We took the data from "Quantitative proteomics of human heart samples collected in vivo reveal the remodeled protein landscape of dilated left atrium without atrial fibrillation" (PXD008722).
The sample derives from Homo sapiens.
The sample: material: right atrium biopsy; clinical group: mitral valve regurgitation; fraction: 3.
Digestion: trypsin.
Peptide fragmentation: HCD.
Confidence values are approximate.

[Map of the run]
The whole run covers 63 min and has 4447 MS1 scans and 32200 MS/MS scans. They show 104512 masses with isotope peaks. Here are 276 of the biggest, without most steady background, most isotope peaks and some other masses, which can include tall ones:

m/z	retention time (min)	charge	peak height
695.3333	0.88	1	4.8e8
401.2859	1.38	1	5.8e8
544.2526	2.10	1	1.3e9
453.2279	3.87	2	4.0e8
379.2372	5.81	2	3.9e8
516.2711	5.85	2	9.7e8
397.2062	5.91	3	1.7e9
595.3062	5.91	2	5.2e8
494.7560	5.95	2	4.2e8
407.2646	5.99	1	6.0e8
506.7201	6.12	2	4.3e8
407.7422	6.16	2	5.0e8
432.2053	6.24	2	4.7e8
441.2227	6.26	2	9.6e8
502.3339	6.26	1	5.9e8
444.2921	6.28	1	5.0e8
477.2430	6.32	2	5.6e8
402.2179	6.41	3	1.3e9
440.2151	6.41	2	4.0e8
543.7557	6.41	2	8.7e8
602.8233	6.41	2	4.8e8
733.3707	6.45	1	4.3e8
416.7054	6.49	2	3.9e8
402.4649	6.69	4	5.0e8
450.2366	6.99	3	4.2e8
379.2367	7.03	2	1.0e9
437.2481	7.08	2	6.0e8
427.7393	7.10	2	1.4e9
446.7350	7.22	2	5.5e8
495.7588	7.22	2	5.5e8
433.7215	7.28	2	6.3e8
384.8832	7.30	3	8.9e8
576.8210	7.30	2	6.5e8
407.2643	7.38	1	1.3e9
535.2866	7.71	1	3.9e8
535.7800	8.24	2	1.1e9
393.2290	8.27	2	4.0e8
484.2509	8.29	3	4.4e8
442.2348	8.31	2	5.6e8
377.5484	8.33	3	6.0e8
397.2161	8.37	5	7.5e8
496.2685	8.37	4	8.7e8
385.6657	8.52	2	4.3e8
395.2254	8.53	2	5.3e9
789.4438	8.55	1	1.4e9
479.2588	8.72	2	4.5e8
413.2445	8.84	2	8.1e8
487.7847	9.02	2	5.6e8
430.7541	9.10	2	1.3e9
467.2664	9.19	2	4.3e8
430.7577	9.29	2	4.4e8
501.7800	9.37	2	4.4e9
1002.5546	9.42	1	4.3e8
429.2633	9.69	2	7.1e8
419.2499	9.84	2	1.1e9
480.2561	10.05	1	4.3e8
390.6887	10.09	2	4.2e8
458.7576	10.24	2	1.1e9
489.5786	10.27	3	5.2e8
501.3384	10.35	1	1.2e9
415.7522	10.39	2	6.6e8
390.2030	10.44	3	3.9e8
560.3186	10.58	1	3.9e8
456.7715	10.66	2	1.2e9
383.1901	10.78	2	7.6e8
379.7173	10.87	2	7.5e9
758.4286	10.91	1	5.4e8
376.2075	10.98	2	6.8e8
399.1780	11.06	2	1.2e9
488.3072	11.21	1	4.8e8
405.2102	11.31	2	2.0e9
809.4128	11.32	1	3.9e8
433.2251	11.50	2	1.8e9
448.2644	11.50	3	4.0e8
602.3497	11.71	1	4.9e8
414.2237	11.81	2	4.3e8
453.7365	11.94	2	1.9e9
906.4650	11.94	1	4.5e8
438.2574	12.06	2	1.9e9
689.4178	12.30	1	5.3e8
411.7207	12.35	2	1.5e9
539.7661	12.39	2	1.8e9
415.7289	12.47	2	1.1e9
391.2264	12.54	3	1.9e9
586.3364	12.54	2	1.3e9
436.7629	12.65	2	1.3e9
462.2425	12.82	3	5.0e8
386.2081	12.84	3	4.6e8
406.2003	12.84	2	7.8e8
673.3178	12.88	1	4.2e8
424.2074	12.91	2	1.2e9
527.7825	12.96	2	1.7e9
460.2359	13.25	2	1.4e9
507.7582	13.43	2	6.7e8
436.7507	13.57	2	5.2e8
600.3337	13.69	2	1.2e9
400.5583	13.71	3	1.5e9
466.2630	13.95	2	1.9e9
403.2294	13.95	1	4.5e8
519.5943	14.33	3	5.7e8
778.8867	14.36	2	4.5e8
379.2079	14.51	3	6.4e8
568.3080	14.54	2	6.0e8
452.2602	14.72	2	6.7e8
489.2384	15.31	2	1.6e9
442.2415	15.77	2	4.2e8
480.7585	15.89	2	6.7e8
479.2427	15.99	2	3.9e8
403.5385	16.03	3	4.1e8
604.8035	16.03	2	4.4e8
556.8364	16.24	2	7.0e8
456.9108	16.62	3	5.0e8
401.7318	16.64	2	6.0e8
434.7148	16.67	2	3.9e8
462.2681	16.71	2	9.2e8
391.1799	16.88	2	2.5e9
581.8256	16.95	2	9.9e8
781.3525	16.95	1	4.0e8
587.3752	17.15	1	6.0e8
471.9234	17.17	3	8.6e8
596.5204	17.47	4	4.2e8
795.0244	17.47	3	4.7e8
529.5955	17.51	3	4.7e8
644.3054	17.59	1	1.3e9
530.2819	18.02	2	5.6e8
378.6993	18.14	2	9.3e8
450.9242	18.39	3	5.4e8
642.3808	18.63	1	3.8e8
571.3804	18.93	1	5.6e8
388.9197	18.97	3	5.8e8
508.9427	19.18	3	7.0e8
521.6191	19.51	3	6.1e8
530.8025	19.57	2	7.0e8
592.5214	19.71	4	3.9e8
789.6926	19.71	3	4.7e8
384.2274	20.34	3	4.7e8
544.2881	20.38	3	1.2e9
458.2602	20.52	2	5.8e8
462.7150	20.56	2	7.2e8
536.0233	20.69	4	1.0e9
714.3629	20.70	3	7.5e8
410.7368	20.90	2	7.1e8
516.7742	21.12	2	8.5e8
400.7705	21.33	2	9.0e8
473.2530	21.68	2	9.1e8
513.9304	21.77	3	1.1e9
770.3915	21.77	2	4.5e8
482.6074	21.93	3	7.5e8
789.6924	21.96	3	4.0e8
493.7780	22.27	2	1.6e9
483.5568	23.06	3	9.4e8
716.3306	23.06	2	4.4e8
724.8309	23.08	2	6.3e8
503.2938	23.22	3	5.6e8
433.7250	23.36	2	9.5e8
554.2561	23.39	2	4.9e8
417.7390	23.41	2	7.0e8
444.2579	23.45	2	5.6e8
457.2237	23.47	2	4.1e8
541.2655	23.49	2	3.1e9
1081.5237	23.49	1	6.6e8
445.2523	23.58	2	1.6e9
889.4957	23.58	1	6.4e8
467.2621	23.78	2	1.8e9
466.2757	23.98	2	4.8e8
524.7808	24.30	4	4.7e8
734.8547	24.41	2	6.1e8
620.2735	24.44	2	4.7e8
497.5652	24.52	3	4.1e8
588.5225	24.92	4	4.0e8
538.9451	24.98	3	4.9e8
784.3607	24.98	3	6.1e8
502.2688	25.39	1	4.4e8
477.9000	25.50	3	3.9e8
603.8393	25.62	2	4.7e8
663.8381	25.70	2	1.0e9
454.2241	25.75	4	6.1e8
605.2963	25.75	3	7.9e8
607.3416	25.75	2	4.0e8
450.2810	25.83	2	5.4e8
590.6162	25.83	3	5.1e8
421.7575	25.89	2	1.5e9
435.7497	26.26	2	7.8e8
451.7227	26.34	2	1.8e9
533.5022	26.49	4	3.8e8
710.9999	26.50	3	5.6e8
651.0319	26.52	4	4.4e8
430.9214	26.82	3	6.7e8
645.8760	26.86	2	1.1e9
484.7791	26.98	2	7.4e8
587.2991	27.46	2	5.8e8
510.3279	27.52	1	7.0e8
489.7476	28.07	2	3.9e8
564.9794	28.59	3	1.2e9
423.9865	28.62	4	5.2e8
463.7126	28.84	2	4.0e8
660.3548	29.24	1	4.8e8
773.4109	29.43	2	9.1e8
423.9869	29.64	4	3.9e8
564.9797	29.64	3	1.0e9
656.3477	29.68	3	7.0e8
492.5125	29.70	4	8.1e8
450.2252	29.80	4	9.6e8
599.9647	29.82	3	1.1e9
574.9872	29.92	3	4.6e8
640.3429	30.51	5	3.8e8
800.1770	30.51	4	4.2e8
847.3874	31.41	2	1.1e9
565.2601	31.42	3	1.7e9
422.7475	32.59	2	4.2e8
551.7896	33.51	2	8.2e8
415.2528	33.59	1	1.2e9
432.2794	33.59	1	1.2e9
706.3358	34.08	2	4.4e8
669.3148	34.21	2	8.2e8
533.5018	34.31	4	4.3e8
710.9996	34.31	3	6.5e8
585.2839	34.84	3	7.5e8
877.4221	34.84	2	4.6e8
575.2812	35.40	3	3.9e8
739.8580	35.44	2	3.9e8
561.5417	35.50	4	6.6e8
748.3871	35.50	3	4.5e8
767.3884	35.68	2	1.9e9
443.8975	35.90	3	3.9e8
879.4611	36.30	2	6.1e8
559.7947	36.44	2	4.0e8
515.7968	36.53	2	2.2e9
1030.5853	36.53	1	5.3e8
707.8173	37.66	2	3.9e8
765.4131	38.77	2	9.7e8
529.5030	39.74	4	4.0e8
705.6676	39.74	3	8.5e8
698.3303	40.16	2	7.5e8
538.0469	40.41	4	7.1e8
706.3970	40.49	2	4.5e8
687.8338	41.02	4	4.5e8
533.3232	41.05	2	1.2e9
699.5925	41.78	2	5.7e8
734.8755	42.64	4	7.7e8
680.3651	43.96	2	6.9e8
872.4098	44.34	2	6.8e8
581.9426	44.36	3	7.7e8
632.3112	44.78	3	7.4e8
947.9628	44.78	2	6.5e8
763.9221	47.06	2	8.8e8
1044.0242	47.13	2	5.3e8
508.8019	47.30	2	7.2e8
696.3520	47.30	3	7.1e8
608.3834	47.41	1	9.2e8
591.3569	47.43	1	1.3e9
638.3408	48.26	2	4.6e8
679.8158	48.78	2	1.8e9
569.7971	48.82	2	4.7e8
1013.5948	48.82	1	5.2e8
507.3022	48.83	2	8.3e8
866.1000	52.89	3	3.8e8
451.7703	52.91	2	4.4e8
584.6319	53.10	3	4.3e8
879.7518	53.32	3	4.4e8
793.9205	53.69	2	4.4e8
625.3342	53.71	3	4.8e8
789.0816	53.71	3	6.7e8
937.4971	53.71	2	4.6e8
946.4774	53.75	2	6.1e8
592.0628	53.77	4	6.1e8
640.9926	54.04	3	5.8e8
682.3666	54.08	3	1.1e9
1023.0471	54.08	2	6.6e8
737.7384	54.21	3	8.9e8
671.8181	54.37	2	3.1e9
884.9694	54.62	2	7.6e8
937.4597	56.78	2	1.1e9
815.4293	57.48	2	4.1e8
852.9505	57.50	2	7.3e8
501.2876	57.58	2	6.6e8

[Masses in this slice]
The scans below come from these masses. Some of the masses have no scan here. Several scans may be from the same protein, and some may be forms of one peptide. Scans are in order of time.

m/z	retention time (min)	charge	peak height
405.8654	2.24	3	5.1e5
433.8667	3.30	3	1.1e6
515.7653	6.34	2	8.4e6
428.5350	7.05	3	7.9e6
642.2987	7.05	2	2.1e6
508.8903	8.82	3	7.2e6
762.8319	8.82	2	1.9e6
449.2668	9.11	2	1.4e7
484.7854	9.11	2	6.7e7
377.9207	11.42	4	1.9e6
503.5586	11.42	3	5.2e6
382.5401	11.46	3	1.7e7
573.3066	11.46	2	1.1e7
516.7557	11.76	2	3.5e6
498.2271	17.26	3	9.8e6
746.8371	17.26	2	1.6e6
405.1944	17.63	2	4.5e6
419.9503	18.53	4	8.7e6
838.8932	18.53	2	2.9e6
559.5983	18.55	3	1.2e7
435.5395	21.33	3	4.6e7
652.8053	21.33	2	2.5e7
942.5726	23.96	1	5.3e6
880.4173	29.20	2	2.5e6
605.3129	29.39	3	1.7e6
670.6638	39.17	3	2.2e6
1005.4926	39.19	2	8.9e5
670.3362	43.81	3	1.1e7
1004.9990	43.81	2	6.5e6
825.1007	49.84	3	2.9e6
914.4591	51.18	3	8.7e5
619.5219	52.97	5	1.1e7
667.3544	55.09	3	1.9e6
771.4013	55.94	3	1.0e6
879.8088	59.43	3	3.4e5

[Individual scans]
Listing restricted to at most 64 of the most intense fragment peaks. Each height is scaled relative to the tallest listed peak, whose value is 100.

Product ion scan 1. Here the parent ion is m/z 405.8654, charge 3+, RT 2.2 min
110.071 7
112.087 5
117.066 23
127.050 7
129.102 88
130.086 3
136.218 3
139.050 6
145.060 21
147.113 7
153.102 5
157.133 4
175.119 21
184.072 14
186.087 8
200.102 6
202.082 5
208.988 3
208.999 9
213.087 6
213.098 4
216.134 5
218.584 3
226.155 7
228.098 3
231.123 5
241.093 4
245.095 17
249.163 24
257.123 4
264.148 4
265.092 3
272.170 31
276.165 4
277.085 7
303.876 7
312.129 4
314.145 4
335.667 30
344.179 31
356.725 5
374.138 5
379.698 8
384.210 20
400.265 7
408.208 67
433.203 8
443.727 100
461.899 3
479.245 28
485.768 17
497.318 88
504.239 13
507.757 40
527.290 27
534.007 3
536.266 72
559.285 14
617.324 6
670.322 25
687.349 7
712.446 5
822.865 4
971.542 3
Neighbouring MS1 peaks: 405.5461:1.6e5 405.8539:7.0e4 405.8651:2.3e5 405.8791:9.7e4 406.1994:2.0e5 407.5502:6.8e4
Peak annotations: {"y1": 175.119, "y6": 687.349, "y6 2+": 344.179, "y7 2+": 379.698, "y8 2+": 408.208, "y9 2+": 443.727, "y10 2+": 479.245, "y11 2+": 507.757, "y12 2+": 536.266, "b2": 145.060, "b3": 202.082, "y6-NH3": 670.322, "y6-NH3 2+": 335.667, "b2-H2O": 127.050, "b3-H2O": 184.072, "b4-H2O": 241.093, "b5-H2O": 312.129, "a2": 117.066, "int. GGA": 186.087, "int. GAA": 200.102, "int. GGAA": 257.123, "R-NH3 immonium": 112.087}
Rank 1: GSGGAAGAP(ox)GERGR (0.70)
Protein: Collagen alpha-3(VI) chain (COL6A3, P12111), if the peptide is right

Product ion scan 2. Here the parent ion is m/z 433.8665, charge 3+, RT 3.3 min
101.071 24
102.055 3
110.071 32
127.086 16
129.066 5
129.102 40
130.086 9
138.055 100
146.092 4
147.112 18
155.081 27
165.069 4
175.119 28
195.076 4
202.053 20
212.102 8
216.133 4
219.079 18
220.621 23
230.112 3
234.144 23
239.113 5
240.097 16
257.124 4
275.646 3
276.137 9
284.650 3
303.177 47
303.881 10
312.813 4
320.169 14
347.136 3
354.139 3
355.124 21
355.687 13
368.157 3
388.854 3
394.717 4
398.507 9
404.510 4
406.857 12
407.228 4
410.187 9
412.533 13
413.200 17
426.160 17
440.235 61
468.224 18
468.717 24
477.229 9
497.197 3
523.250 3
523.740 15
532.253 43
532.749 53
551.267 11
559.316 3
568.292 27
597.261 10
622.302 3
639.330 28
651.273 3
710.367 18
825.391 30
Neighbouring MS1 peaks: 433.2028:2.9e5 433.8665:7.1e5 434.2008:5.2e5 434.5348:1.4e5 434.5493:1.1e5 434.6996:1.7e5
Peak annotations: {"y1": 175.119, "y3": 303.177, "y4": 440.235, "y4 2+": 220.621, "y5": 568.292, "y5 2+": 284.650, "y6": 639.330, "y6 2+": 320.169, "y7": 710.367, "y7 2+": 355.687, "y8": 825.391, "y8 2+": 413.200, "y9 2+": 477.229, "y11 3+": 410.187, "b2": 219.079, "b3": 347.136, "y5-NH3": 551.267, "y5-NH3 2+": 276.137, "y6-NH3": 622.302, "y9-H2O 2+": 468.224, "y9-NH3 2+": 468.717, "y10-H2O 2+": 532.253, "y10-NH3 2+": 532.749, "b2-CH4SO": 155.081, "b6-CH4SO": 597.261, "precursor-CH4SO 3+": 412.533, "int. GA": 129.066, "int. QQ": 257.124, "Q immonium": 101.071, "H immonium": 110.071}
Rank 1: AM(ox)QQDAAQHGAR (0.99)
Protein: Myosin light chain kinase 3 (MYLK3, Q32MK0)

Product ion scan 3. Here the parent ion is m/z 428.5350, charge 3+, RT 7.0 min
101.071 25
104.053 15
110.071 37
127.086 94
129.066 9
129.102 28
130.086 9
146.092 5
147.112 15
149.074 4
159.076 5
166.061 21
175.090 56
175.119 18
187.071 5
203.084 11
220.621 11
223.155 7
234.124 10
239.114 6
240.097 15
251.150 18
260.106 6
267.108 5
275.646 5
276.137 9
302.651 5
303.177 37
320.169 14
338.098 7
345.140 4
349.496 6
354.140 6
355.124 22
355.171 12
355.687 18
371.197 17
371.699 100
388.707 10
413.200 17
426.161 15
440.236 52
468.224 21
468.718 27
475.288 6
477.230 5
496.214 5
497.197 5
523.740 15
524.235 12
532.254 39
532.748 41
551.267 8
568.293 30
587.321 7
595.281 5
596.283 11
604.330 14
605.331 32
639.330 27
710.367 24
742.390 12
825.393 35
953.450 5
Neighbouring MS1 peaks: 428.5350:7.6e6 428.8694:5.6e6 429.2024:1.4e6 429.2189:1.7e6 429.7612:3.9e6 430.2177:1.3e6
Against scan 2, the neutral mass is about 15.99 Da lighter. The peaks in common include that scan's y5, y6, y6 2+, y7, y7 2+, y8, y8 2+ and y9 2+. Moved by the same mass: that scan's b2 to 203.084.
Peak annotations: {"y1": 175.119, "y3": 303.177, "y4": 440.236, "y4 2+": 220.621, "y5": 568.293, "y6": 639.330, "y6 2+": 320.169, "y7": 710.367, "y7 2+": 355.687, "y8": 825.393, "y8 2+": 413.200, "y9": 953.450, "y9 2+": 477.230, "b2": 203.084, "y5-NH3": 551.267, "y5-NH3 2+": 276.137, "y9-H2O 2+": 468.224, "y9-NH3 2+": 468.718, "y10-H2O 2+": 532.254, "y10-NH3 2+": 532.748, "a2": 175.090, "int. GA": 129.066, "int. DA-CO": 159.076, "int. DA": 187.071, "int. MQ": 260.106, "Q immonium": 101.071, "M immonium": 104.053, "H immonium": 110.071}
Rank 1: AMQQDAAQHGAR (0.99)
Protein: Myosin light chain kinase 3 (MYLK3, Q32MK0)

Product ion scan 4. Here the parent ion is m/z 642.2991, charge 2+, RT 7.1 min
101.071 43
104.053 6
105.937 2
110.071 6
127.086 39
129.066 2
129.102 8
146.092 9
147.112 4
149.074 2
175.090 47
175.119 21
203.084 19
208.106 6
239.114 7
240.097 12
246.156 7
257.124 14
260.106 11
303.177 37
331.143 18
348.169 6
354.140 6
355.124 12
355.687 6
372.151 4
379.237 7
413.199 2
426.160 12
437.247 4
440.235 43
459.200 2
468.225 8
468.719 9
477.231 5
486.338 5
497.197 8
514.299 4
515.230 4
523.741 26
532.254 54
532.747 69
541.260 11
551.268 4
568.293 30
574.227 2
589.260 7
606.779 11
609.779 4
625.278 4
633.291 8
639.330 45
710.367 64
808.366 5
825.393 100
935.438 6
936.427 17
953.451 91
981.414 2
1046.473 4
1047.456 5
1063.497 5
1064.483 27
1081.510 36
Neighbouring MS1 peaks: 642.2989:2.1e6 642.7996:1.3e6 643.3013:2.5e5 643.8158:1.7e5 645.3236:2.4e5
The same neutral mass as scan 3, at another charge and at about the same time. Shared peaks include scan 3's y5, y6, y7, y7 2+, y8, y8 2+, y9 and y9 2+.
Peak annotations: {"y1": 175.119, "y2": 246.156, "y3": 303.177, "y4": 440.235, "y5": 568.293, "y6": 639.330, "y7": 710.367, "y7 2+": 355.687, "y8": 825.393, "y8 2+": 413.199, "y9": 953.451, "y9 2+": 477.231, "y10": 1081.510, "y10 2+": 541.260, "y11 2+": 606.779, "b2": 203.084, "b3": 331.143, "b4": 459.200, "b5": 574.227, "b9": 981.414, "y5-NH3": 551.268, "y8-NH3": 808.366, "y9-H2O": 935.438, "y9-NH3": 936.427, "y9-H2O 2+": 468.225, "y9-NH3 2+": 468.719, "y10-H2O": 1063.497, "y10-NH3": 1064.483, "y10-H2O 2+": 532.254, "y10-NH3 2+": 532.747, "a2": 175.090, "precursor-H2O 2+": 633.291, "int. GA": 129.066, "int. QQ": 257.124, "int. MQ": 260.106, "int. QQD": 372.151, "Q immonium": 101.071, "M immonium": 104.053, "H immonium": 110.071}
Rank 1: AMQQDAAQHGAR (0.99)
Protein: Myosin light chain kinase 3 (MYLK3, Q32MK0)

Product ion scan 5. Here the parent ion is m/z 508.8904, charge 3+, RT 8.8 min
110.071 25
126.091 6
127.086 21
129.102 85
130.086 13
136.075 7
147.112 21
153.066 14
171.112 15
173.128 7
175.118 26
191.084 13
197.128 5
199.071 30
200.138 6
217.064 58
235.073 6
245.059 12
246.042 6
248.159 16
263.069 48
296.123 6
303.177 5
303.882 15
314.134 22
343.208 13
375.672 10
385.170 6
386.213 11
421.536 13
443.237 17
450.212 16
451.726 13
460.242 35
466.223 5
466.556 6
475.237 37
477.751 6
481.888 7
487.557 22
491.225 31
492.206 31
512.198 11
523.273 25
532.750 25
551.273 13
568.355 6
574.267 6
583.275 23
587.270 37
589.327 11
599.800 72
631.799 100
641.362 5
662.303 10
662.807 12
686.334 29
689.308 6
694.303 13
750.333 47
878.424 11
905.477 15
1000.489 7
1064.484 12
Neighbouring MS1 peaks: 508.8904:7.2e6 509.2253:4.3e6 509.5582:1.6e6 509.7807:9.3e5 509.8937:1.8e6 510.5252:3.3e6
Peak annotations: {"y1": 175.118, "y2": 303.177, "y3": 450.212, "y4": 587.270, "y5": 750.333, "y5 2+": 375.672, "y6": 878.424, "y7 2+": 475.237, "y8": 1064.484, "y8 2+": 532.750, "y9 2+": 583.275, "y10 2+": 631.799, "y10 3+": 421.536, "y11 2+": 689.308, "b2": 263.069, "y3-CH4SO": 386.213, "y4-CH4SO": 523.273, "y5-CH4SO": 686.334, "y7-CH4SO 2+": 443.237, "y8-CH4SO": 1000.489, "y9-CH4SO 2+": 551.273, "y9-H2O 2+": 574.267, "y10-CH4SO 2+": 599.800, "b2-CH4SO": 199.071, "b2-H2O": 245.059, "b3-CH4SO": 296.123, "b5-CH4SO": 512.198, "a2": 235.073, "precursor-CH4SO 3+": 487.557, "int. DPT": 314.134, "int. PTDA": 385.170, "H immonium": 110.071, "Y immonium": 136.075}
Rank 1: M(ox)DPTDAKYHM(ox)QR (0.99)
Protein: Hsp90 co-chaperone Cdc37 (CDC37, Q16543)

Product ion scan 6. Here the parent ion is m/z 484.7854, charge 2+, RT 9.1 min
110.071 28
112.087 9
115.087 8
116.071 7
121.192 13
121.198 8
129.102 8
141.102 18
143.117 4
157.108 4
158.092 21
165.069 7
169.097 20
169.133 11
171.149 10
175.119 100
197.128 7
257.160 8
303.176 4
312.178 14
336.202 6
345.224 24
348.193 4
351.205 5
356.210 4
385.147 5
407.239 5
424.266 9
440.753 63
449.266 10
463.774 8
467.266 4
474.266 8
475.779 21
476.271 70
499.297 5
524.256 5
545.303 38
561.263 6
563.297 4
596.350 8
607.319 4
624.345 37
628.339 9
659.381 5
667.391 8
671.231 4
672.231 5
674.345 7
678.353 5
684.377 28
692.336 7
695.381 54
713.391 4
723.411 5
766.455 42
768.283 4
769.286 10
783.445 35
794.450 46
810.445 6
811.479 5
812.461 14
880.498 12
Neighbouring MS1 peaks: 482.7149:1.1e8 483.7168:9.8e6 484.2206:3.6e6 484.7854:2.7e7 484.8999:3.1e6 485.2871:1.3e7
Peak annotations: {"y1": 175.119, "y3": 345.224, "y4": 474.266, "y5": 545.303, "y6 2+": 351.205, "y8 2+": 449.266, "b2": 169.097, "b4": 424.266, "b6": 624.345, "b7": 695.381, "b7 2+": 348.193, "b8": 794.450, "y1-H2O": 157.108, "y1-NH3": 158.092, "y2-NH3": 257.160, "y6-NH3": 684.377, "y7-NH3": 783.445, "y8-NH3": 880.498, "y8-NH3 2+": 440.753, "b4-NH3": 407.239, "b6-NH3": 607.319, "b7-NH3": 678.353, "a2": 141.102, "a6": 596.350, "a7": 667.391, "a8": 766.455, "precursor-H2O 2+": 475.779, "precursor-NH3 2+": 476.271, "int. PV-CO": 169.133, "int. PV": 197.128, "R-NH3 immonium": 112.087}
Rank 1: APVRAEAVR (0.99)
Protein: Myosin light chain kinase 3 (MYLK3, Q32MK0)

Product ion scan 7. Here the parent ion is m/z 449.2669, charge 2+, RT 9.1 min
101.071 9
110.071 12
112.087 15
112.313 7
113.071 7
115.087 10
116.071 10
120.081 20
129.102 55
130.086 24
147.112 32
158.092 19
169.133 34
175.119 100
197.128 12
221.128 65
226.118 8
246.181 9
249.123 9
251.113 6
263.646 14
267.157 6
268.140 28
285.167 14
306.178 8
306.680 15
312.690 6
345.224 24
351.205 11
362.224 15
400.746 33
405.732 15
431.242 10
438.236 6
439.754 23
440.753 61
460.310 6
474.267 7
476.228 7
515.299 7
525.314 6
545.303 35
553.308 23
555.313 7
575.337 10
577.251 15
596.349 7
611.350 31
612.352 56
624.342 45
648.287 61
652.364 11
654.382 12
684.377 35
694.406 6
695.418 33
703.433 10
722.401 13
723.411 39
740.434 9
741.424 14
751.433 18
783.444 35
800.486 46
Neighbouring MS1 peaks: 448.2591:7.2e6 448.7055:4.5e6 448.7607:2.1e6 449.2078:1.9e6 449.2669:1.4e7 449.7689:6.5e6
Relative to scan 6, the neutral mass is about 71.04 Da lighter. The two peak together, so the shorter may have broken off the longer in the ion source. The peaks in common include scan 6's y1, y3, y4, y5 and y6 2+. Moved by the same mass: that scan's b6 to 553.308 (b5 here), b7 to 624.342 (b6 here), b8 to 723.411 (b7 here).
Peak annotations: {"y1": 175.119, "y3": 345.224, "y4": 474.267, "y5": 545.303, "y6 2+": 351.205, "b2": 197.128, "b5": 553.308, "b6": 624.342, "b7": 723.411, "y1-NH3": 158.092, "y6-NH3": 684.377, "y7-NH3": 783.444, "a2": 169.133, "a5": 525.314, "a6": 596.349, "a7": 695.418, "precursor-NH3 2+": 440.753, "R-NH3 immonium": 112.087}
Rank 1: PVRAEAVR (0.99)
Protein: Myosin light chain kinase 3 (MYLK3, Q32MK0)

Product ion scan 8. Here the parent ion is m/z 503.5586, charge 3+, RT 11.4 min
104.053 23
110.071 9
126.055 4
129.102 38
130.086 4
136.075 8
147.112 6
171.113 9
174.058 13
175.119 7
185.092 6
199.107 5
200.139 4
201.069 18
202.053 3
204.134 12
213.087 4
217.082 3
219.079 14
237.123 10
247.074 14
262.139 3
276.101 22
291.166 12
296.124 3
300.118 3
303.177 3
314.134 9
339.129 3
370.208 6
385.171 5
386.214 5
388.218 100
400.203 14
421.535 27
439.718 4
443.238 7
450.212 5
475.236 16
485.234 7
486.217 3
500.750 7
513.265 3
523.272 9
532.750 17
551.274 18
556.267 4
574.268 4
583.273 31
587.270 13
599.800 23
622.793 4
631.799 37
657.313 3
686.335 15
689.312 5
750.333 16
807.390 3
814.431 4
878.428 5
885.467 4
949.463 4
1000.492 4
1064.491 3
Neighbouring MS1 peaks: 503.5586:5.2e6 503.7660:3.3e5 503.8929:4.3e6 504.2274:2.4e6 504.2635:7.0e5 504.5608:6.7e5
Compared with scan 5, the neutral mass is about 16.00 Da lighter. Shared peaks include scan 5's y6, y7 2+, y8, y8 2+, y9 2+, y10 2+, y10 3+ and y11 2+. Shifted by that mass: scan 5's b2 to 247.074.
Peak annotations: {"y1": 175.119, "y2": 303.177, "y3": 450.212, "y4": 587.270, "y5": 750.333, "y6": 878.428, "y6 2+": 439.718, "y7": 949.463, "y7 2+": 475.236, "y8": 1064.491, "y8 2+": 532.750, "y9 2+": 583.273, "y10 2+": 631.799, "y10 3+": 421.535, "y11 2+": 689.312, "b2": 247.074, "y3-CH4SO": 386.214, "y4-CH4SO": 523.272, "y5-CH4SO": 686.335, "y6-CH4SO": 814.431, "y7-CH4SO": 885.467, "y7-CH4SO 2+": 443.238, "y8-CH4SO": 1000.492, "y8-CH4SO 2+": 500.750, "y9-CH4SO 2+": 551.274, "y9-H2O 2+": 574.268, "y10-CH4SO 2+": 599.800, "y10-H2O 2+": 622.793, "y11-CH4SO 2+": 657.313, "a2": 219.079, "int. DPT-H2O": 296.124, "int. DPT": 314.134, "int. PTDA": 385.171, "int. PTDAK": 513.265, "M immonium": 104.053, "H immonium": 110.071, "Y immonium": 136.075}
Rank 1: MDPTDAKYHM(ox)QR (0.99)
Protein: Hsp90 co-chaperone Cdc37 (CDC37, Q16543)

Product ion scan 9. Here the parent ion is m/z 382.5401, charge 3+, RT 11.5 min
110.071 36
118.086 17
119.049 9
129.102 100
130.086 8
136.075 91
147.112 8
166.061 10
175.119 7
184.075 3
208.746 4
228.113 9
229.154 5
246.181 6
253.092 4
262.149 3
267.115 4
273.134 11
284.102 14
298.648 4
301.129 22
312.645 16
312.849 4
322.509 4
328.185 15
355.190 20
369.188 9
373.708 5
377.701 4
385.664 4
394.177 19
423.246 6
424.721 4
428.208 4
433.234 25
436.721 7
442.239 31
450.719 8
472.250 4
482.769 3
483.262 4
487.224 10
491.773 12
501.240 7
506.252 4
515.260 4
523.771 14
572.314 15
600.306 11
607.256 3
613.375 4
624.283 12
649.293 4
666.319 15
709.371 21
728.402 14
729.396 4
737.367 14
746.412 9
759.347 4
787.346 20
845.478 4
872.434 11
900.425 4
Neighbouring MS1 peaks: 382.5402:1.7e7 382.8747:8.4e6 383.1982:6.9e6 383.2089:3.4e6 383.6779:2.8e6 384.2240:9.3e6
Peak annotations: {"y1": 118.086, "y2": 246.181, "y7": 845.478, "y7 2+": 423.246, "y8 2+": 491.773, "y8 3+": 328.185, "b2": 301.129, "b6": 787.346, "b6 2+": 394.177, "b7": 900.425, "b7 2+": 450.719, "y2-NH3": 229.154, "y8-H2O 2+": 482.769, "y8-NH3 2+": 483.262, "b6-NH3 2+": 385.664, "b8-NH3 2+": 506.252, "a2": 273.134, "a6": 759.347, "a7": 872.434, "int. DRTN": 487.224, "H immonium": 110.071, "Y immonium": 136.075}
Rank 1: YHDRTNLKV (0.99)
Protein: Large ribosomal subunit protein bL35m (MRPL35, Q9NZE8)

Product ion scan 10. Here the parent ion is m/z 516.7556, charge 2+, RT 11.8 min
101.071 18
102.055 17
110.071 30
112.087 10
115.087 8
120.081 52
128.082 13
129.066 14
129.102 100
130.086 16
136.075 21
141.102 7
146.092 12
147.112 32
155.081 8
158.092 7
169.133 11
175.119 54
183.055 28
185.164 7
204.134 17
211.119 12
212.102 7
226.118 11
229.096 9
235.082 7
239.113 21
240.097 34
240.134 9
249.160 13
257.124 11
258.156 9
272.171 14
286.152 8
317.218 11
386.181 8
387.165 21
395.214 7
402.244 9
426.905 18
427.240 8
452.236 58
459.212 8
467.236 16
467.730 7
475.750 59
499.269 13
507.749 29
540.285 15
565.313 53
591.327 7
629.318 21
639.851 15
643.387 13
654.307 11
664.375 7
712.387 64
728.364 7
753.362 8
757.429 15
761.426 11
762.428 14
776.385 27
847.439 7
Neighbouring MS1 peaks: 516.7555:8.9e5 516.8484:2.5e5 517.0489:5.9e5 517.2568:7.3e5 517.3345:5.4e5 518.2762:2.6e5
Peak annotations: {"y1": 175.119, "y3": 459.212, "y5": 629.318, "y6": 776.385, "b2": 257.124, "y1-NH3": 158.092, "y2-CH4SO": 258.156, "y3-CH4SO": 395.214, "y4-CH4SO": 452.236, "y6-CH4SO": 712.387, "b2-H2O": 239.113, "b2-NH3": 240.097, "b3-H2O": 386.181, "b3-NH3": 387.165, "b4-H2O": 499.269, "a1": 101.071, "precursor-H2O 2+": 507.749, "H immonium": 110.071, "R-NH3 immonium": 112.087, "F immonium": 120.081}
Rank 1: QQFLGHM(ox)R (0.99)
Protein: Aspartyl/asparaginyl beta-hydroxylase (ASPH, Q12797)

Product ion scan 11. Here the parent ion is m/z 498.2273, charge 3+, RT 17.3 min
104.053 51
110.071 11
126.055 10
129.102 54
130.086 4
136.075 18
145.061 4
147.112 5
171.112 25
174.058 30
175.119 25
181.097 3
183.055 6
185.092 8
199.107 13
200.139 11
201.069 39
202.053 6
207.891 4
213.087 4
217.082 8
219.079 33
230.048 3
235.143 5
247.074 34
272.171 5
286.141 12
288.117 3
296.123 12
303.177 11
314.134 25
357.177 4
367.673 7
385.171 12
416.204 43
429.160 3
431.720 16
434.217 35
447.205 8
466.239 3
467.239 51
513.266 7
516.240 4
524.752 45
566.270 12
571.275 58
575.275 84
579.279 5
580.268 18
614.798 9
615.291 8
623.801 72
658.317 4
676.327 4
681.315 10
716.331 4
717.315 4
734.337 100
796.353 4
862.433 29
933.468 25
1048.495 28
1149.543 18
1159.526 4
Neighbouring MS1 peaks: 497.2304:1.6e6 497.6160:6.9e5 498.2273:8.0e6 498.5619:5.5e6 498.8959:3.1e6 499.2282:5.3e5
Compared with scan 8, the neutral mass is about 15.99 Da lighter. The peaks in common include that scan's b2, y1 and y2. Moved by the same mass, divided by the ion's charge: scan 8's y3 to 434.217, y4 to 571.275, y5 to 734.337, y6 to 862.433, y6 2+ to 431.720.
Peak annotations: {"y1": 175.119, "y2": 303.177, "y3": 434.217, "y4": 571.275, "y4 2+": 286.141, "y5": 734.337, "y5 2+": 367.673, "y6": 862.433, "y6 2+": 431.720, "y7": 933.468, "y7 2+": 467.239, "y8": 1048.495, "y8 2+": 524.752, "y9": 1149.543, "y9 2+": 575.275, "y10 2+": 623.801, "y11 2+": 681.315, "b2": 247.074, "y3-H2O": 416.204, "y5-NH3": 717.315, "y8-NH3 2+": 516.240, "y9-H2O 2+": 566.270, "y10-H2O 2+": 614.798, "y10-NH3 2+": 615.291, "a2": 219.079, "int. PT-CO": 171.112, "int. PT-H2O": 181.097, "int. DP-CO": 185.092, "int. PT": 199.107, "int. AK": 200.139, "int. DP": 213.087, "int. TD": 217.082, "int. TDA": 288.117, "int. DPT-H2O": 296.123, "int. DPT": 314.134, "int. PTDA": 385.171, "int. DPTD": 429.160, "int. PTDAK": 513.266, "int. PTDAKY": 676.327, "M immonium": 104.053, "H immonium": 110.071, "Y immonium": 136.075}
Rank 1: MDPTDAKYHMQR (0.99)
Protein: Hsp90 co-chaperone Cdc37 (CDC37, Q16543)

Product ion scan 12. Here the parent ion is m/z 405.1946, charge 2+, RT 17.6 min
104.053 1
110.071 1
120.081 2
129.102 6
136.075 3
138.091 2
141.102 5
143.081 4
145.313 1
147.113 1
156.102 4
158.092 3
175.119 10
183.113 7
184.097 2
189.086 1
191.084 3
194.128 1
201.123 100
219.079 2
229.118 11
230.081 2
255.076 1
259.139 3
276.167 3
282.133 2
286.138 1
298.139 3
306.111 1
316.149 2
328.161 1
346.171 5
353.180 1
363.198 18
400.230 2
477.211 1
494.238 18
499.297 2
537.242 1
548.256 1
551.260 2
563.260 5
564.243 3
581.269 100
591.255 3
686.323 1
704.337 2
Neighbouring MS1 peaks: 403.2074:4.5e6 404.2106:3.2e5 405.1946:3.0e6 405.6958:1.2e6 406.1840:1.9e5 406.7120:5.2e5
Peak annotations: {"y1": 175.119, "y2": 276.167, "y3": 363.198, "y4": 494.238, "y5": 581.269, "b2": 229.118, "b3": 316.149, "y1-NH3": 158.092, "y2-NH3": 259.139, "y3-NH3": 346.171, "y4-NH3": 477.211, "y5-H2O": 563.260, "y5-NH3": 564.243, "y5-H2O 2+": 282.133, "b3-H2O": 298.139, "a2": 201.123, "int. ST": 189.086, "int. SM-CO": 191.084, "int. SM": 219.079, "int. SMS": 306.111, "M immonium": 104.053}
Rank 1: DLSMSTR (0.99)
Protein: Zinc finger protein 330 (ZNF330, Q9Y3S2)

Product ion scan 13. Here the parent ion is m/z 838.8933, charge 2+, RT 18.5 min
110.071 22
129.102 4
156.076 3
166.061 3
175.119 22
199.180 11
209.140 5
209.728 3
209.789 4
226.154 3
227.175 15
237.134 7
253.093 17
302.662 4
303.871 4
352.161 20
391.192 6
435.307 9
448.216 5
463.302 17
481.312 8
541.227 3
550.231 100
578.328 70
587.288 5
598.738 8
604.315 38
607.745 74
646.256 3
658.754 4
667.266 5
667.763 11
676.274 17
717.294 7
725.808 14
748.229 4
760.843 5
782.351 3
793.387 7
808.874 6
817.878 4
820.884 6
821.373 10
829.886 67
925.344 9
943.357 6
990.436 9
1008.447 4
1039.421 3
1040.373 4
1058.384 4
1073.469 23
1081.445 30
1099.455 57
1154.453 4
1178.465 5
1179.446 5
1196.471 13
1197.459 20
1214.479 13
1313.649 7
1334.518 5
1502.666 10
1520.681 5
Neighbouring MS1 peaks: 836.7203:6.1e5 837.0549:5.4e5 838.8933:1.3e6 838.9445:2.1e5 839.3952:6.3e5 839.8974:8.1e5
Peak annotations: {"y1": 175.119, "y3": 391.192, "y5": 604.315, "y9": 1099.455, "y9 2+": 550.231, "y10": 1214.479, "y10 2+": 607.745, "y11 2+": 676.274, "y12 2+": 725.808, "y13 2+": 782.351, "b2": 227.175, "b4": 463.302, "b5": 578.328, "b9": 1073.469, "b13": 1502.666, "y5-NH3": 587.288, "y9-H2O": 1081.445, "y9-H2O 2+": 541.227, "y10-H2O": 1196.471, "y10-NH3": 1197.459, "y10-H2O 2+": 598.738, "y11-NH3": 1334.518, "y11-H2O 2+": 667.266, "y11-NH3 2+": 667.763, "y12-NH3 2+": 717.294, "a2": 199.180, "a4": 435.307, "precursor-H2O 2+": 829.886, "int. VH-CO": 209.140, "int. VH": 237.134, "int. HN(deam)": 253.093, "int. VHN(deam)": 352.161, "H immonium": 110.071}
Rank 1: LIVHN(deam)GYC(cam)DGRSER (0.99)
Protein: Retinol-binding protein 4 (RBP4, P02753)

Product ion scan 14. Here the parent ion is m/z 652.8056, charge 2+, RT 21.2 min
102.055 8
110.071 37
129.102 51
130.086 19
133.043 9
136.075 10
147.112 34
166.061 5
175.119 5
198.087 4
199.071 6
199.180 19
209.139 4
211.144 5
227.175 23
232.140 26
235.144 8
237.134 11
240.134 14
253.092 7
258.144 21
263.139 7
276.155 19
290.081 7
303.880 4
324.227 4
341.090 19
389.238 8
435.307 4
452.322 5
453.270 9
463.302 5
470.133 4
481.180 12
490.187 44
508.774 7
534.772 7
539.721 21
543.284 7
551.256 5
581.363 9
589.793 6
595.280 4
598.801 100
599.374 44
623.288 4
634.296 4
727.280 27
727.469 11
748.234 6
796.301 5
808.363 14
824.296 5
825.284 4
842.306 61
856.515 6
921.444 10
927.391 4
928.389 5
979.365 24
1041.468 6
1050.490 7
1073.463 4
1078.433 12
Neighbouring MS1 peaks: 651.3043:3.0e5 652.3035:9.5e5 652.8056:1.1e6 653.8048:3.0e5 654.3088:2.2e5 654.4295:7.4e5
Relative to scan 13, this peptide measures about 372.18 Da lighter. Shared peaks include that scan's b2, b4, b9 and y1. Shifted by that mass, divided by the ion's charge: scan 13's y5 to 232.140 (y2 here), y9 to 727.280 (y6 here), y10 to 842.306 (y7 here), y11 2+ to 490.187 (y8 2+ here), y12 2+ to 539.721 (y9 2+ here).
Peak annotations: {"y1": 175.119, "y2": 232.140, "y6": 727.280, "y7": 842.306, "y8": 979.365, "y8 2+": 490.187, "y9": 1078.433, "y9 2+": 539.721, "b2": 227.175, "b4": 463.302, "b9": 1073.463, "y7-H2O": 824.296, "y7-NH3": 825.284, "y8-H2O 2+": 481.180, "a2": 199.180, "a4": 435.307, "H immonium": 110.071, "C(cam) immonium": 133.043, "Y immonium": 136.075}
Rank 1: LIVHN(deam)GYC(cam)DGR (0.99)
Protein: Retinol-binding protein 4 (RBP4, P02753)

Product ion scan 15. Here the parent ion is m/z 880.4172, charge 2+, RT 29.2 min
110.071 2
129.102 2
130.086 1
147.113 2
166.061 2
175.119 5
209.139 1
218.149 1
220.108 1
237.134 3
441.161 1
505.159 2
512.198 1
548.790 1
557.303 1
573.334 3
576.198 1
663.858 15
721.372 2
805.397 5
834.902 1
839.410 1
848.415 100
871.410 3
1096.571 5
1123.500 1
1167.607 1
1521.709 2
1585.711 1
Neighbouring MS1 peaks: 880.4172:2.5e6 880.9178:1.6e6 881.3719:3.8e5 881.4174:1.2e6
Peak annotations: {"y1": 175.119, "y5": 573.334, "y10 2+": 557.303, "y13 2+": 663.858, "y14 2+": 721.372, "b4": 505.159, "b5": 576.198, "b15": 1585.711, "y10-NH3": 1096.571, "y10-NH3 2+": 548.790, "y11-NH3": 1167.607, "b4-CH4SO": 441.161, "b5-CH4SO": 512.198, "b11-CH4SO": 1123.500, "b15-CH4SO": 1521.709, "precursor-CH4SO 2+": 848.415, "precursor-H2O 2+": 871.410}
Rank 1: (ac)-M(ox)EDAAAPGRTEGVLER (0.90)
Protein: Uncharacterized protein C1orf50 (C1orf50, Q9BV19)

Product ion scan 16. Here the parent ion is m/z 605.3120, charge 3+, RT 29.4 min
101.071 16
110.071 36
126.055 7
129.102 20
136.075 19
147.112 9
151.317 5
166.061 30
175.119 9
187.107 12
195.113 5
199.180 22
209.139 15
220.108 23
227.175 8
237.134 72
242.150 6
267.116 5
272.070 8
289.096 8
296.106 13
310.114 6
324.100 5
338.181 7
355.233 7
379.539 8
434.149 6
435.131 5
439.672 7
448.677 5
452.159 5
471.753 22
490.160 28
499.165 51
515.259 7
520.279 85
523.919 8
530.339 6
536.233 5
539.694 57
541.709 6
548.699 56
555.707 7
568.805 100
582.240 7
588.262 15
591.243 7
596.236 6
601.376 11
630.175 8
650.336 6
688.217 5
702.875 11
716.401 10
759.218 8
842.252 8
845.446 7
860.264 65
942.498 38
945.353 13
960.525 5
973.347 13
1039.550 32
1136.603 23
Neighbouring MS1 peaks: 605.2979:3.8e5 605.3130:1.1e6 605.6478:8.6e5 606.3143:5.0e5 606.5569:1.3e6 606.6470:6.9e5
Peak annotations: {"y1": 175.119, "y5": 530.339, "y6": 601.376, "y7": 716.401, "y8": 845.446, "y9": 942.498, "y9 2+": 471.753, "y10": 1039.550, "y10 2+": 520.279, "y11": 1136.603, "y11 2+": 568.805, "y12 2+": 650.336, "b2": 227.175, "b3": 355.233, "b4": 515.259, "a2": 199.180, "int. AAV": 242.150, "int. QC(cam)Y": 452.159, "int. PPPED": 536.233, "Q immonium": 101.071, "Y immonium": 136.075}
Rank 1: LLQC(cam)YPPPEDAAVKGR (0.99)
Protein: AP-2 complex subunit alpha-1 (AP2A1, O95782)

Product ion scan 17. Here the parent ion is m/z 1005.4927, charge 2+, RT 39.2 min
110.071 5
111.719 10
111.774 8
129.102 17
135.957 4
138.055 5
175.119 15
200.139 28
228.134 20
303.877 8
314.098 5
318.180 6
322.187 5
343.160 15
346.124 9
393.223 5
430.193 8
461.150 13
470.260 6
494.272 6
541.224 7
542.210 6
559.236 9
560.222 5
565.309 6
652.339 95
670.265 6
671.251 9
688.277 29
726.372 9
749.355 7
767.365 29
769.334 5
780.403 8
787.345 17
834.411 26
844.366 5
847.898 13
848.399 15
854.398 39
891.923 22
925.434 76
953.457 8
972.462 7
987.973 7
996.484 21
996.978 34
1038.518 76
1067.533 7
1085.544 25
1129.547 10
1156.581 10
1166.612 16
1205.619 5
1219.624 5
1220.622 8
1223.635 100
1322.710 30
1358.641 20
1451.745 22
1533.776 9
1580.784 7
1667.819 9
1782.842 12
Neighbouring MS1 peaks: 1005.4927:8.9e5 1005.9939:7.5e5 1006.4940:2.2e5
Peak annotations: {"y1": 175.119, "y2": 322.187, "y3": 393.223, "y4": 494.272, "y5": 565.309, "y6": 652.339, "y7": 767.365, "y8": 854.398, "y9": 925.434, "y10": 1038.518, "y11": 1166.612, "y12": 1223.635, "y13": 1322.710, "y14": 1451.745, "y14 2+": 726.372, "y15": 1580.784, "y16": 1667.819, "y16 2+": 834.411, "y17": 1782.842, "y17 2+": 891.923, "b2": 228.134, "b3": 343.160, "b4": 430.193, "b5": 559.236, "b6": 688.277, "b7": 787.345, "b8": 844.366, "b9": 972.462, "b10": 1085.544, "b11": 1156.581, "b13": 1358.641, "y7-H2O": 749.355, "y12-H2O": 1205.619, "b5-H2O": 541.224, "b5-NH3": 542.210, "b6-H2O": 670.265, "b6-NH3": 671.251, "b7-H2O": 769.334, "b10-H2O": 1067.533, "a2": 200.139, "precursor-H2O 2+": 996.484, "precursor-NH3 2+": 996.978, "int. SEE": 346.124, "int. DSEE": 461.150}
Rank 1: NIDSEEVGKIASN(deam)SATAFR (0.99)
Protein: Collagen alpha-3(VI) chain (COL6A3, P12111)

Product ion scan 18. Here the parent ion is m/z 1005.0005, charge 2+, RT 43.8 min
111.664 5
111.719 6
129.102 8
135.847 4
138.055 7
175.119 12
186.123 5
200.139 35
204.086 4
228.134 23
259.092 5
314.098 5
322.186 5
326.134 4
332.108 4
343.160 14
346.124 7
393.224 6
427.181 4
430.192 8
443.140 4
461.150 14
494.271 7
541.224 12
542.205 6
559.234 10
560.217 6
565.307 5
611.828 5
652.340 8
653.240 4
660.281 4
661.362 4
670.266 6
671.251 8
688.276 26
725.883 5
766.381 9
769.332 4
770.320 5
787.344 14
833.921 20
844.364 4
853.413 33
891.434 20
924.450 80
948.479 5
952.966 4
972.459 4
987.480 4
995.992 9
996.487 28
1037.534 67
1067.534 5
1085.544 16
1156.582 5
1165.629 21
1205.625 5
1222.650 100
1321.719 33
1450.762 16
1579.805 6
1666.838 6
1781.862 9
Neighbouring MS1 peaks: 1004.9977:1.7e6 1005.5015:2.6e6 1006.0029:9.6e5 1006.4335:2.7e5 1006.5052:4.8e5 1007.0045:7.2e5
Against scan 17, the neutral mass is about 0.98 Da lighter. Shared peaks include that scan's b10, b11, y1, y2, y3, y4, y5 and y6. Moved by the same mass: that scan's y7 to 766.381, y8 to 853.413, y9 to 924.450, y10 to 1037.534, y11 to 1165.629.
Peak annotations: {"y1": 175.119, "y2": 322.186, "y3": 393.224, "y4": 494.271, "y5": 565.307, "y6": 652.340, "y7": 766.381, "y8": 853.413, "y9": 924.450, "y10": 1037.534, "y11": 1165.629, "y12": 1222.650, "y12 2+": 611.828, "y13": 1321.719, "y13 2+": 661.362, "y14": 1450.762, "y14 2+": 725.883, "y15": 1579.805, "y16": 1666.838, "y16 2+": 833.921, "y17": 1781.862, "y17 2+": 891.434, "b2": 228.134, "b3": 343.160, "b4": 430.192, "b5": 559.234, "b6": 688.276, "b7": 787.344, "b8": 844.364, "b9": 972.459, "b10": 1085.544, "b11": 1156.582, "y12-NH3": 1205.625, "b3-NH3": 326.134, "b5-H2O": 541.224, "b5-NH3": 542.205, "b6-H2O": 670.266, "b6-NH3": 671.251, "b7-H2O": 769.332, "b7-NH3": 770.320, "b10-H2O": 1067.534, "a2": 200.139, "a6": 660.281, "precursor-H2O 2+": 995.992, "precursor-NH3 2+": 996.487, "int. GK": 186.123, "int. EE": 259.092, "int. DSE-H2O": 314.098, "int. DSE": 332.108, "int. SEE": 346.124, "int. DSEE": 461.150}
Rank 1: NIDSEEVGKIASNSATAFR (0.99)
Protein: Collagen alpha-3(VI) chain (COL6A3, P12111)

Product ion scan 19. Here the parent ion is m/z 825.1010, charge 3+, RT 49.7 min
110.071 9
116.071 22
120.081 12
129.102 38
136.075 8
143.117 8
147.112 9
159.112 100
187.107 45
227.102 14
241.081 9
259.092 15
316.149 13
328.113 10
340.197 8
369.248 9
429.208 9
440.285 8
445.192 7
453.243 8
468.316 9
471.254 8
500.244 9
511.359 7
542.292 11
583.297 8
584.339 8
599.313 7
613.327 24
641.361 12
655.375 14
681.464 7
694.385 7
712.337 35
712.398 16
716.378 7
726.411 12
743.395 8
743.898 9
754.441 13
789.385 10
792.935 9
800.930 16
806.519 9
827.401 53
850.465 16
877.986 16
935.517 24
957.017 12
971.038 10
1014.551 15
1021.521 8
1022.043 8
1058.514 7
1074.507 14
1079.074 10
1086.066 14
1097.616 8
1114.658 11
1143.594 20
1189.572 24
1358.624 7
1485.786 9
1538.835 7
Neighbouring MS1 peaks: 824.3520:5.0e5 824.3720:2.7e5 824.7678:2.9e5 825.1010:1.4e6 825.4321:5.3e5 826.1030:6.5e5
Peak annotations: none
Rank 1: no confident match

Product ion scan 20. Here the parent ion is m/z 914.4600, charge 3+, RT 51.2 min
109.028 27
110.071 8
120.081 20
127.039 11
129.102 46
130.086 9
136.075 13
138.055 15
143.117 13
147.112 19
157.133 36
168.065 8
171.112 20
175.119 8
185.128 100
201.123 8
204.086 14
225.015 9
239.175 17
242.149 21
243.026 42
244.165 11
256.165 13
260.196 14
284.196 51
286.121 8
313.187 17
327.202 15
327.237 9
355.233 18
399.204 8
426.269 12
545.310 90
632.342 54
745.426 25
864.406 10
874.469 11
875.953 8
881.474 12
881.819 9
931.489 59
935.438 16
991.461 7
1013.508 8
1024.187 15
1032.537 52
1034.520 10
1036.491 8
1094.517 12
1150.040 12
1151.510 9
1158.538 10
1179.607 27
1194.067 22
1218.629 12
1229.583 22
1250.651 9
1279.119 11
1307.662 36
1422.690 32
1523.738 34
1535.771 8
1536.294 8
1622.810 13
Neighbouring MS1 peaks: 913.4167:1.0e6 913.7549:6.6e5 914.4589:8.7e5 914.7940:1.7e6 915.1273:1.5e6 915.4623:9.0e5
Peak annotations: {"y1": 147.112, "y2": 260.196, "y5": 545.310, "y6": 632.342, "y7": 745.426, "y8": 874.469, "y9": 931.489, "y10": 1032.537, "y11": 1179.607, "y12": 1250.651, "y13": 1307.662, "y14": 1422.690, "y15": 1523.738, "y16": 1622.810, "y17 2+": 875.953, "y20 2+": 1094.517, "y22 2+": 1194.067, "y23 2+": 1229.583, "y24 2+": 1279.119, "b2": 185.128, "b3": 284.196, "b4": 355.233, "b5": 426.269, "b9": 991.461, "b11": 1218.629, "y1-H2O": 129.102, "y1-NH3": 130.086, "y21-NH3 2+": 1150.040, "a2": 157.133, "a4": 327.237, "int. AV-CO": 143.117, "int. AV": 171.112, "int. VT": 201.123, "int. AVA": 242.149, "int. PGM": 286.121, "int. AVAA": 313.187, "int. PGMI": 399.204, "F immonium": 120.081, "Y immonium": 136.075}
Rank 1: IAVAAQNC(cam)YKVTN(deam)GAFTGEISPGMIK (0.99)
Protein: Triosephosphate isomerase (TPI1, P60174)

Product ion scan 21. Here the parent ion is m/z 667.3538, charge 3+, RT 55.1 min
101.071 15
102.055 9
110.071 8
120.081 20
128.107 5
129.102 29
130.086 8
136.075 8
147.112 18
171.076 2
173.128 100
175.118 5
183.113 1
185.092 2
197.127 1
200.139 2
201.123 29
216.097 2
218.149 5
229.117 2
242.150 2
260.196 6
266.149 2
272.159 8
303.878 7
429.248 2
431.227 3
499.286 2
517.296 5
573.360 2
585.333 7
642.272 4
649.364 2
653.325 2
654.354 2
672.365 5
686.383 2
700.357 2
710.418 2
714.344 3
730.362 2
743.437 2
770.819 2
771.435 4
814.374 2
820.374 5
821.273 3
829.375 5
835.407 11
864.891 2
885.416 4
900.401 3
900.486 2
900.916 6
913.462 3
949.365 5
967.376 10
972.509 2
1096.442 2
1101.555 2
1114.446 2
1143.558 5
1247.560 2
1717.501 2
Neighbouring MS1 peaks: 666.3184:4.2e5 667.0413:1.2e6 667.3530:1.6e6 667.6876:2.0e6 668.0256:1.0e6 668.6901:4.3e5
Peak annotations: {"y1": 147.112, "y2": 218.149, "y5": 573.360, "y6": 710.418, "y7 2+": 429.248, "y8": 972.509, "b5": 585.333, "b6": 672.365, "b7": 771.435, "b8": 900.486, "b10": 1143.558, "b12 2+": 714.344, "b14 2+": 835.407, "y1-H2O": 129.102, "y1-NH3": 130.086, "y2-H2O": 200.139, "y2-NH3": 201.123, "b6-H2O": 654.354, "a7": 743.437, "Q immonium": 101.071, "E immonium": 102.055, "H immonium": 110.071, "F immonium": 120.081}
Rank 1: SRLLDSVEQDFHLEIAK (0.99)
Protein: Twinfilin-2 (TWF2, Q6IBS0)

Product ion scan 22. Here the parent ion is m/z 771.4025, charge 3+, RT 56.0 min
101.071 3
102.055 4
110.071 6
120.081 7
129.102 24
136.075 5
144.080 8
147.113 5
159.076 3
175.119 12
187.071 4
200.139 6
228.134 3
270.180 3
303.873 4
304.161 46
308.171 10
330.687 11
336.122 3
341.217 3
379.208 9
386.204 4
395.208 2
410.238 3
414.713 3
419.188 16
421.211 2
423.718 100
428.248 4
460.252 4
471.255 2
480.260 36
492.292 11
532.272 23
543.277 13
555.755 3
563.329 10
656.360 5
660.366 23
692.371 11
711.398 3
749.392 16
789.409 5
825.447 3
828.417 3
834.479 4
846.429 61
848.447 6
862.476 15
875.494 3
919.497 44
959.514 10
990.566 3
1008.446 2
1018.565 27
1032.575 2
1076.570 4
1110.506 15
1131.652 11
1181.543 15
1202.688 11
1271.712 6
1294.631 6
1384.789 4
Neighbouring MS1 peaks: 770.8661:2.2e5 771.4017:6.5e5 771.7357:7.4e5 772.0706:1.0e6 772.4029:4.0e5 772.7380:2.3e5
Peak annotations: {"y1": 175.119, "y2": 304.161, "y3": 419.188, "y4": 532.272, "y5": 660.366, "y5 2+": 330.687, "y6": 789.409, "y6 2+": 395.208, "y7": 846.429, "y7 2+": 423.718, "y8": 959.514, "y8 2+": 480.260, "y9": 1110.506, "y9 2+": 555.755, "y10": 1181.543, "y11": 1294.631, "b3": 308.171, "b4": 379.208, "b5": 492.292, "b6": 563.329, "b7": 692.371, "b8": 749.392, "b9": 862.476, "b10": 919.497, "b10 2+": 460.252, "b11": 1018.565, "b12": 1131.652, "b13": 1202.688, "y6-H2O 2+": 386.204, "y7-H2O": 828.417, "y7-H2O 2+": 414.713, "y8-H2O 2+": 471.255, "a9": 834.479, "a11": 990.566, "int. EG-CO": 159.076, "int. EG": 187.071, "int. GLG": 228.134, "int. LGV": 270.180, "int. IAC(triox)": 336.122, "int. GVIA": 341.217, "int. IGEK": 428.248, "E immonium": 102.055, "H immonium": 110.071}
Rank 1: VAHALAEGLGVIAC(triox)IGEKLDER (0.90)
Protein: Triosephosphate isomerase (TPI1, P60174)

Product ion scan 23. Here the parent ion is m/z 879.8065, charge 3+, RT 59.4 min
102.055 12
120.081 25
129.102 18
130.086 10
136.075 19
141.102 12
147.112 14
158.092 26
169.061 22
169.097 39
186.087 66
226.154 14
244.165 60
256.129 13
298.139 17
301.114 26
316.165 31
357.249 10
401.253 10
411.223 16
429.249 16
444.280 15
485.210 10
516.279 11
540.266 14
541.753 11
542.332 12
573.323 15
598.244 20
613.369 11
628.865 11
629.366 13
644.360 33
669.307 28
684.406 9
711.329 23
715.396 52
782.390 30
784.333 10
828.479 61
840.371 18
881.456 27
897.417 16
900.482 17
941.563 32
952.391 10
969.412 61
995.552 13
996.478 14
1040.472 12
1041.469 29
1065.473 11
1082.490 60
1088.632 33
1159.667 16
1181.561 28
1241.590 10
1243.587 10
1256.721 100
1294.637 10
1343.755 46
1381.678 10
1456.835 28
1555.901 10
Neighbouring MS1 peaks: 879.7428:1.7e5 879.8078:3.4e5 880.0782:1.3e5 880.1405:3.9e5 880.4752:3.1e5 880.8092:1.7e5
Peak annotations: {"y1": 147.112, "y2": 244.165, "y3": 357.249, "y4": 444.280, "y5": 573.323, "y6": 644.360, "y7": 715.396, "y8": 828.479, "y9": 941.563, "y10": 1088.632, "y11": 1159.667, "y12": 1256.721, "y12 2+": 628.865, "y13": 1343.755, "y14": 1456.835, "y15": 1555.901, "b2": 186.087, "b3": 301.114, "b6": 598.244, "b7": 711.329, "b8": 840.371, "b9": 969.412, "b10": 1082.490, "b11": 1181.561, "b12": 1294.637, "b13": 1381.678, "y1-H2O": 129.102, "y1-NH3": 130.086, "y2-H2O": 226.154, "b2-NH3": 169.061, "b9-NH3": 952.391, "b10-NH3": 1065.473, "a2": 158.092, "int. PA-CO": 141.102, "int. PA": 169.097, "int. SPA": 256.129, "int. PAE": 298.139, "int. PAF": 316.165, "int. PAEL": 411.223, "int. PAFI": 429.249, "int. PAELE": 540.266, "int. PAFIL": 542.332, "int. PAFILA": 613.369, "int. PAELEQ(deam)": 669.307, "E immonium": 102.055, "F immonium": 120.081, "y12 2+ isotope": 629.366}
Rank 1: NADPAELEQ(deam)IVLSPAFILAAESLPK (0.99)
Protein: Collagen alpha-3(VI) chain (COL6A3, P12111)

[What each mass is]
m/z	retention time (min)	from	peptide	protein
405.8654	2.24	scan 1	GSGGAAGAP(ox)GERGR (uncertain)	COL6A3, if the peptide is right
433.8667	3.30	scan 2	AM(ox)QQDAAQHGAR	MYLK3
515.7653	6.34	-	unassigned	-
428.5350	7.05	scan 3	AMQQDAAQHGAR	MYLK3
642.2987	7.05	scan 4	AMQQDAAQHGAR	MYLK3
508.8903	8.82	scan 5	M(ox)DPTDAKYHM(ox)QR	CDC37
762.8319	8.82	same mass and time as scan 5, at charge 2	M(ox)DPTDAKYHM(ox)QR	CDC37
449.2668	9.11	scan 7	PVRAEAVR	MYLK3
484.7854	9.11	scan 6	APVRAEAVR	MYLK3
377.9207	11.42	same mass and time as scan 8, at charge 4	MDPTDAKYHM(ox)QR	CDC37
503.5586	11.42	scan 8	MDPTDAKYHM(ox)QR	CDC37
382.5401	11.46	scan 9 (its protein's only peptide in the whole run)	YHDRTNLKV	MRPL35 (rests on one peptide)
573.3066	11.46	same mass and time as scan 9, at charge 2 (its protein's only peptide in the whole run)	YHDRTNLKV	MRPL35 (rests on one peptide)
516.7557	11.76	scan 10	QQFLGHM(ox)R	ASPH
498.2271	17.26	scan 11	MDPTDAKYHMQR	CDC37
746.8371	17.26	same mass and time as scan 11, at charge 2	MDPTDAKYHMQR	CDC37
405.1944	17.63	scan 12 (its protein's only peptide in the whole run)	DLSMSTR	ZNF330 (rests on one peptide)
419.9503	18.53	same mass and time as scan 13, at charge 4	LIVHN(deam)GYC(cam)DGRSER	RBP4
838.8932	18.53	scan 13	LIVHN(deam)GYC(cam)DGRSER	RBP4
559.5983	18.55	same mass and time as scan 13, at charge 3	LIVHN(deam)GYC(cam)DGRSER	RBP4
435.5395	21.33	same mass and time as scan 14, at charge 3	LIVHN(deam)GYC(cam)DGR	RBP4
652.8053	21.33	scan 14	LIVHN(deam)GYC(cam)DGR	RBP4
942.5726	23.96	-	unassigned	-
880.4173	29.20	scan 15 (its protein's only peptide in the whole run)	(ac)-M(ox)EDAAAPGRTEGVLER	C1orf50 (rests on one peptide)
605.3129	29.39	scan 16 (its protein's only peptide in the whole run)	LLQC(cam)YPPPEDAAVKGR	AP2A1 (rests on one peptide)
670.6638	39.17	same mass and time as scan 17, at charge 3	NIDSEEVGKIASN(deam)SATAFR	COL6A3
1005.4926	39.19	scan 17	NIDSEEVGKIASN(deam)SATAFR	COL6A3
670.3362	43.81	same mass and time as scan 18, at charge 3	NIDSEEVGKIASNSATAFR	COL6A3
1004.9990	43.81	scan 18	NIDSEEVGKIASNSATAFR	COL6A3
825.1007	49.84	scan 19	unassigned	-
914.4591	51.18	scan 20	IAVAAQNC(cam)YKVTN(deam)GAFTGEISPGMIK	TPI1
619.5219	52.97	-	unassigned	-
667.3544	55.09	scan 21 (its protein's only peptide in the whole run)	SRLLDSVEQDFHLEIAK	TWF2 (rests on one peptide)
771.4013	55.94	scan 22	VAHALAEGLGVIAC(triox)IGEKLDER	TPI1
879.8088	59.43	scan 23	NADPAELEQ(deam)IVLSPAFILAAESLPK	COL6A3

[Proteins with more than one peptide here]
- Scans 2, 3, 4, 6 and 7: 3 peptides of Myosin light chain kinase 3 (MYLK3, Q32MK0). These scans cover residues 99-110 and 466-474 of its 819 residues.
- Scans 13 and 14: 2 peptides of Retinol-binding protein 4 (RBP4, P02753). These scans cover residues 185-198 of its 201 residues.
- Scans 17, 18 and 23: 2 peptides of Collagen alpha-3(VI) chain (COL6A3, P12111). These scans cover residues 977-1001 and 1780-1798 of its 3177 residues. Scan 1 may belong here too.
- Scans 20 and 22: 2 peptides of Triosephosphate isomerase (TPI1, P60174). These scans cover residues 60-85 and 114-135 of its 249 residues.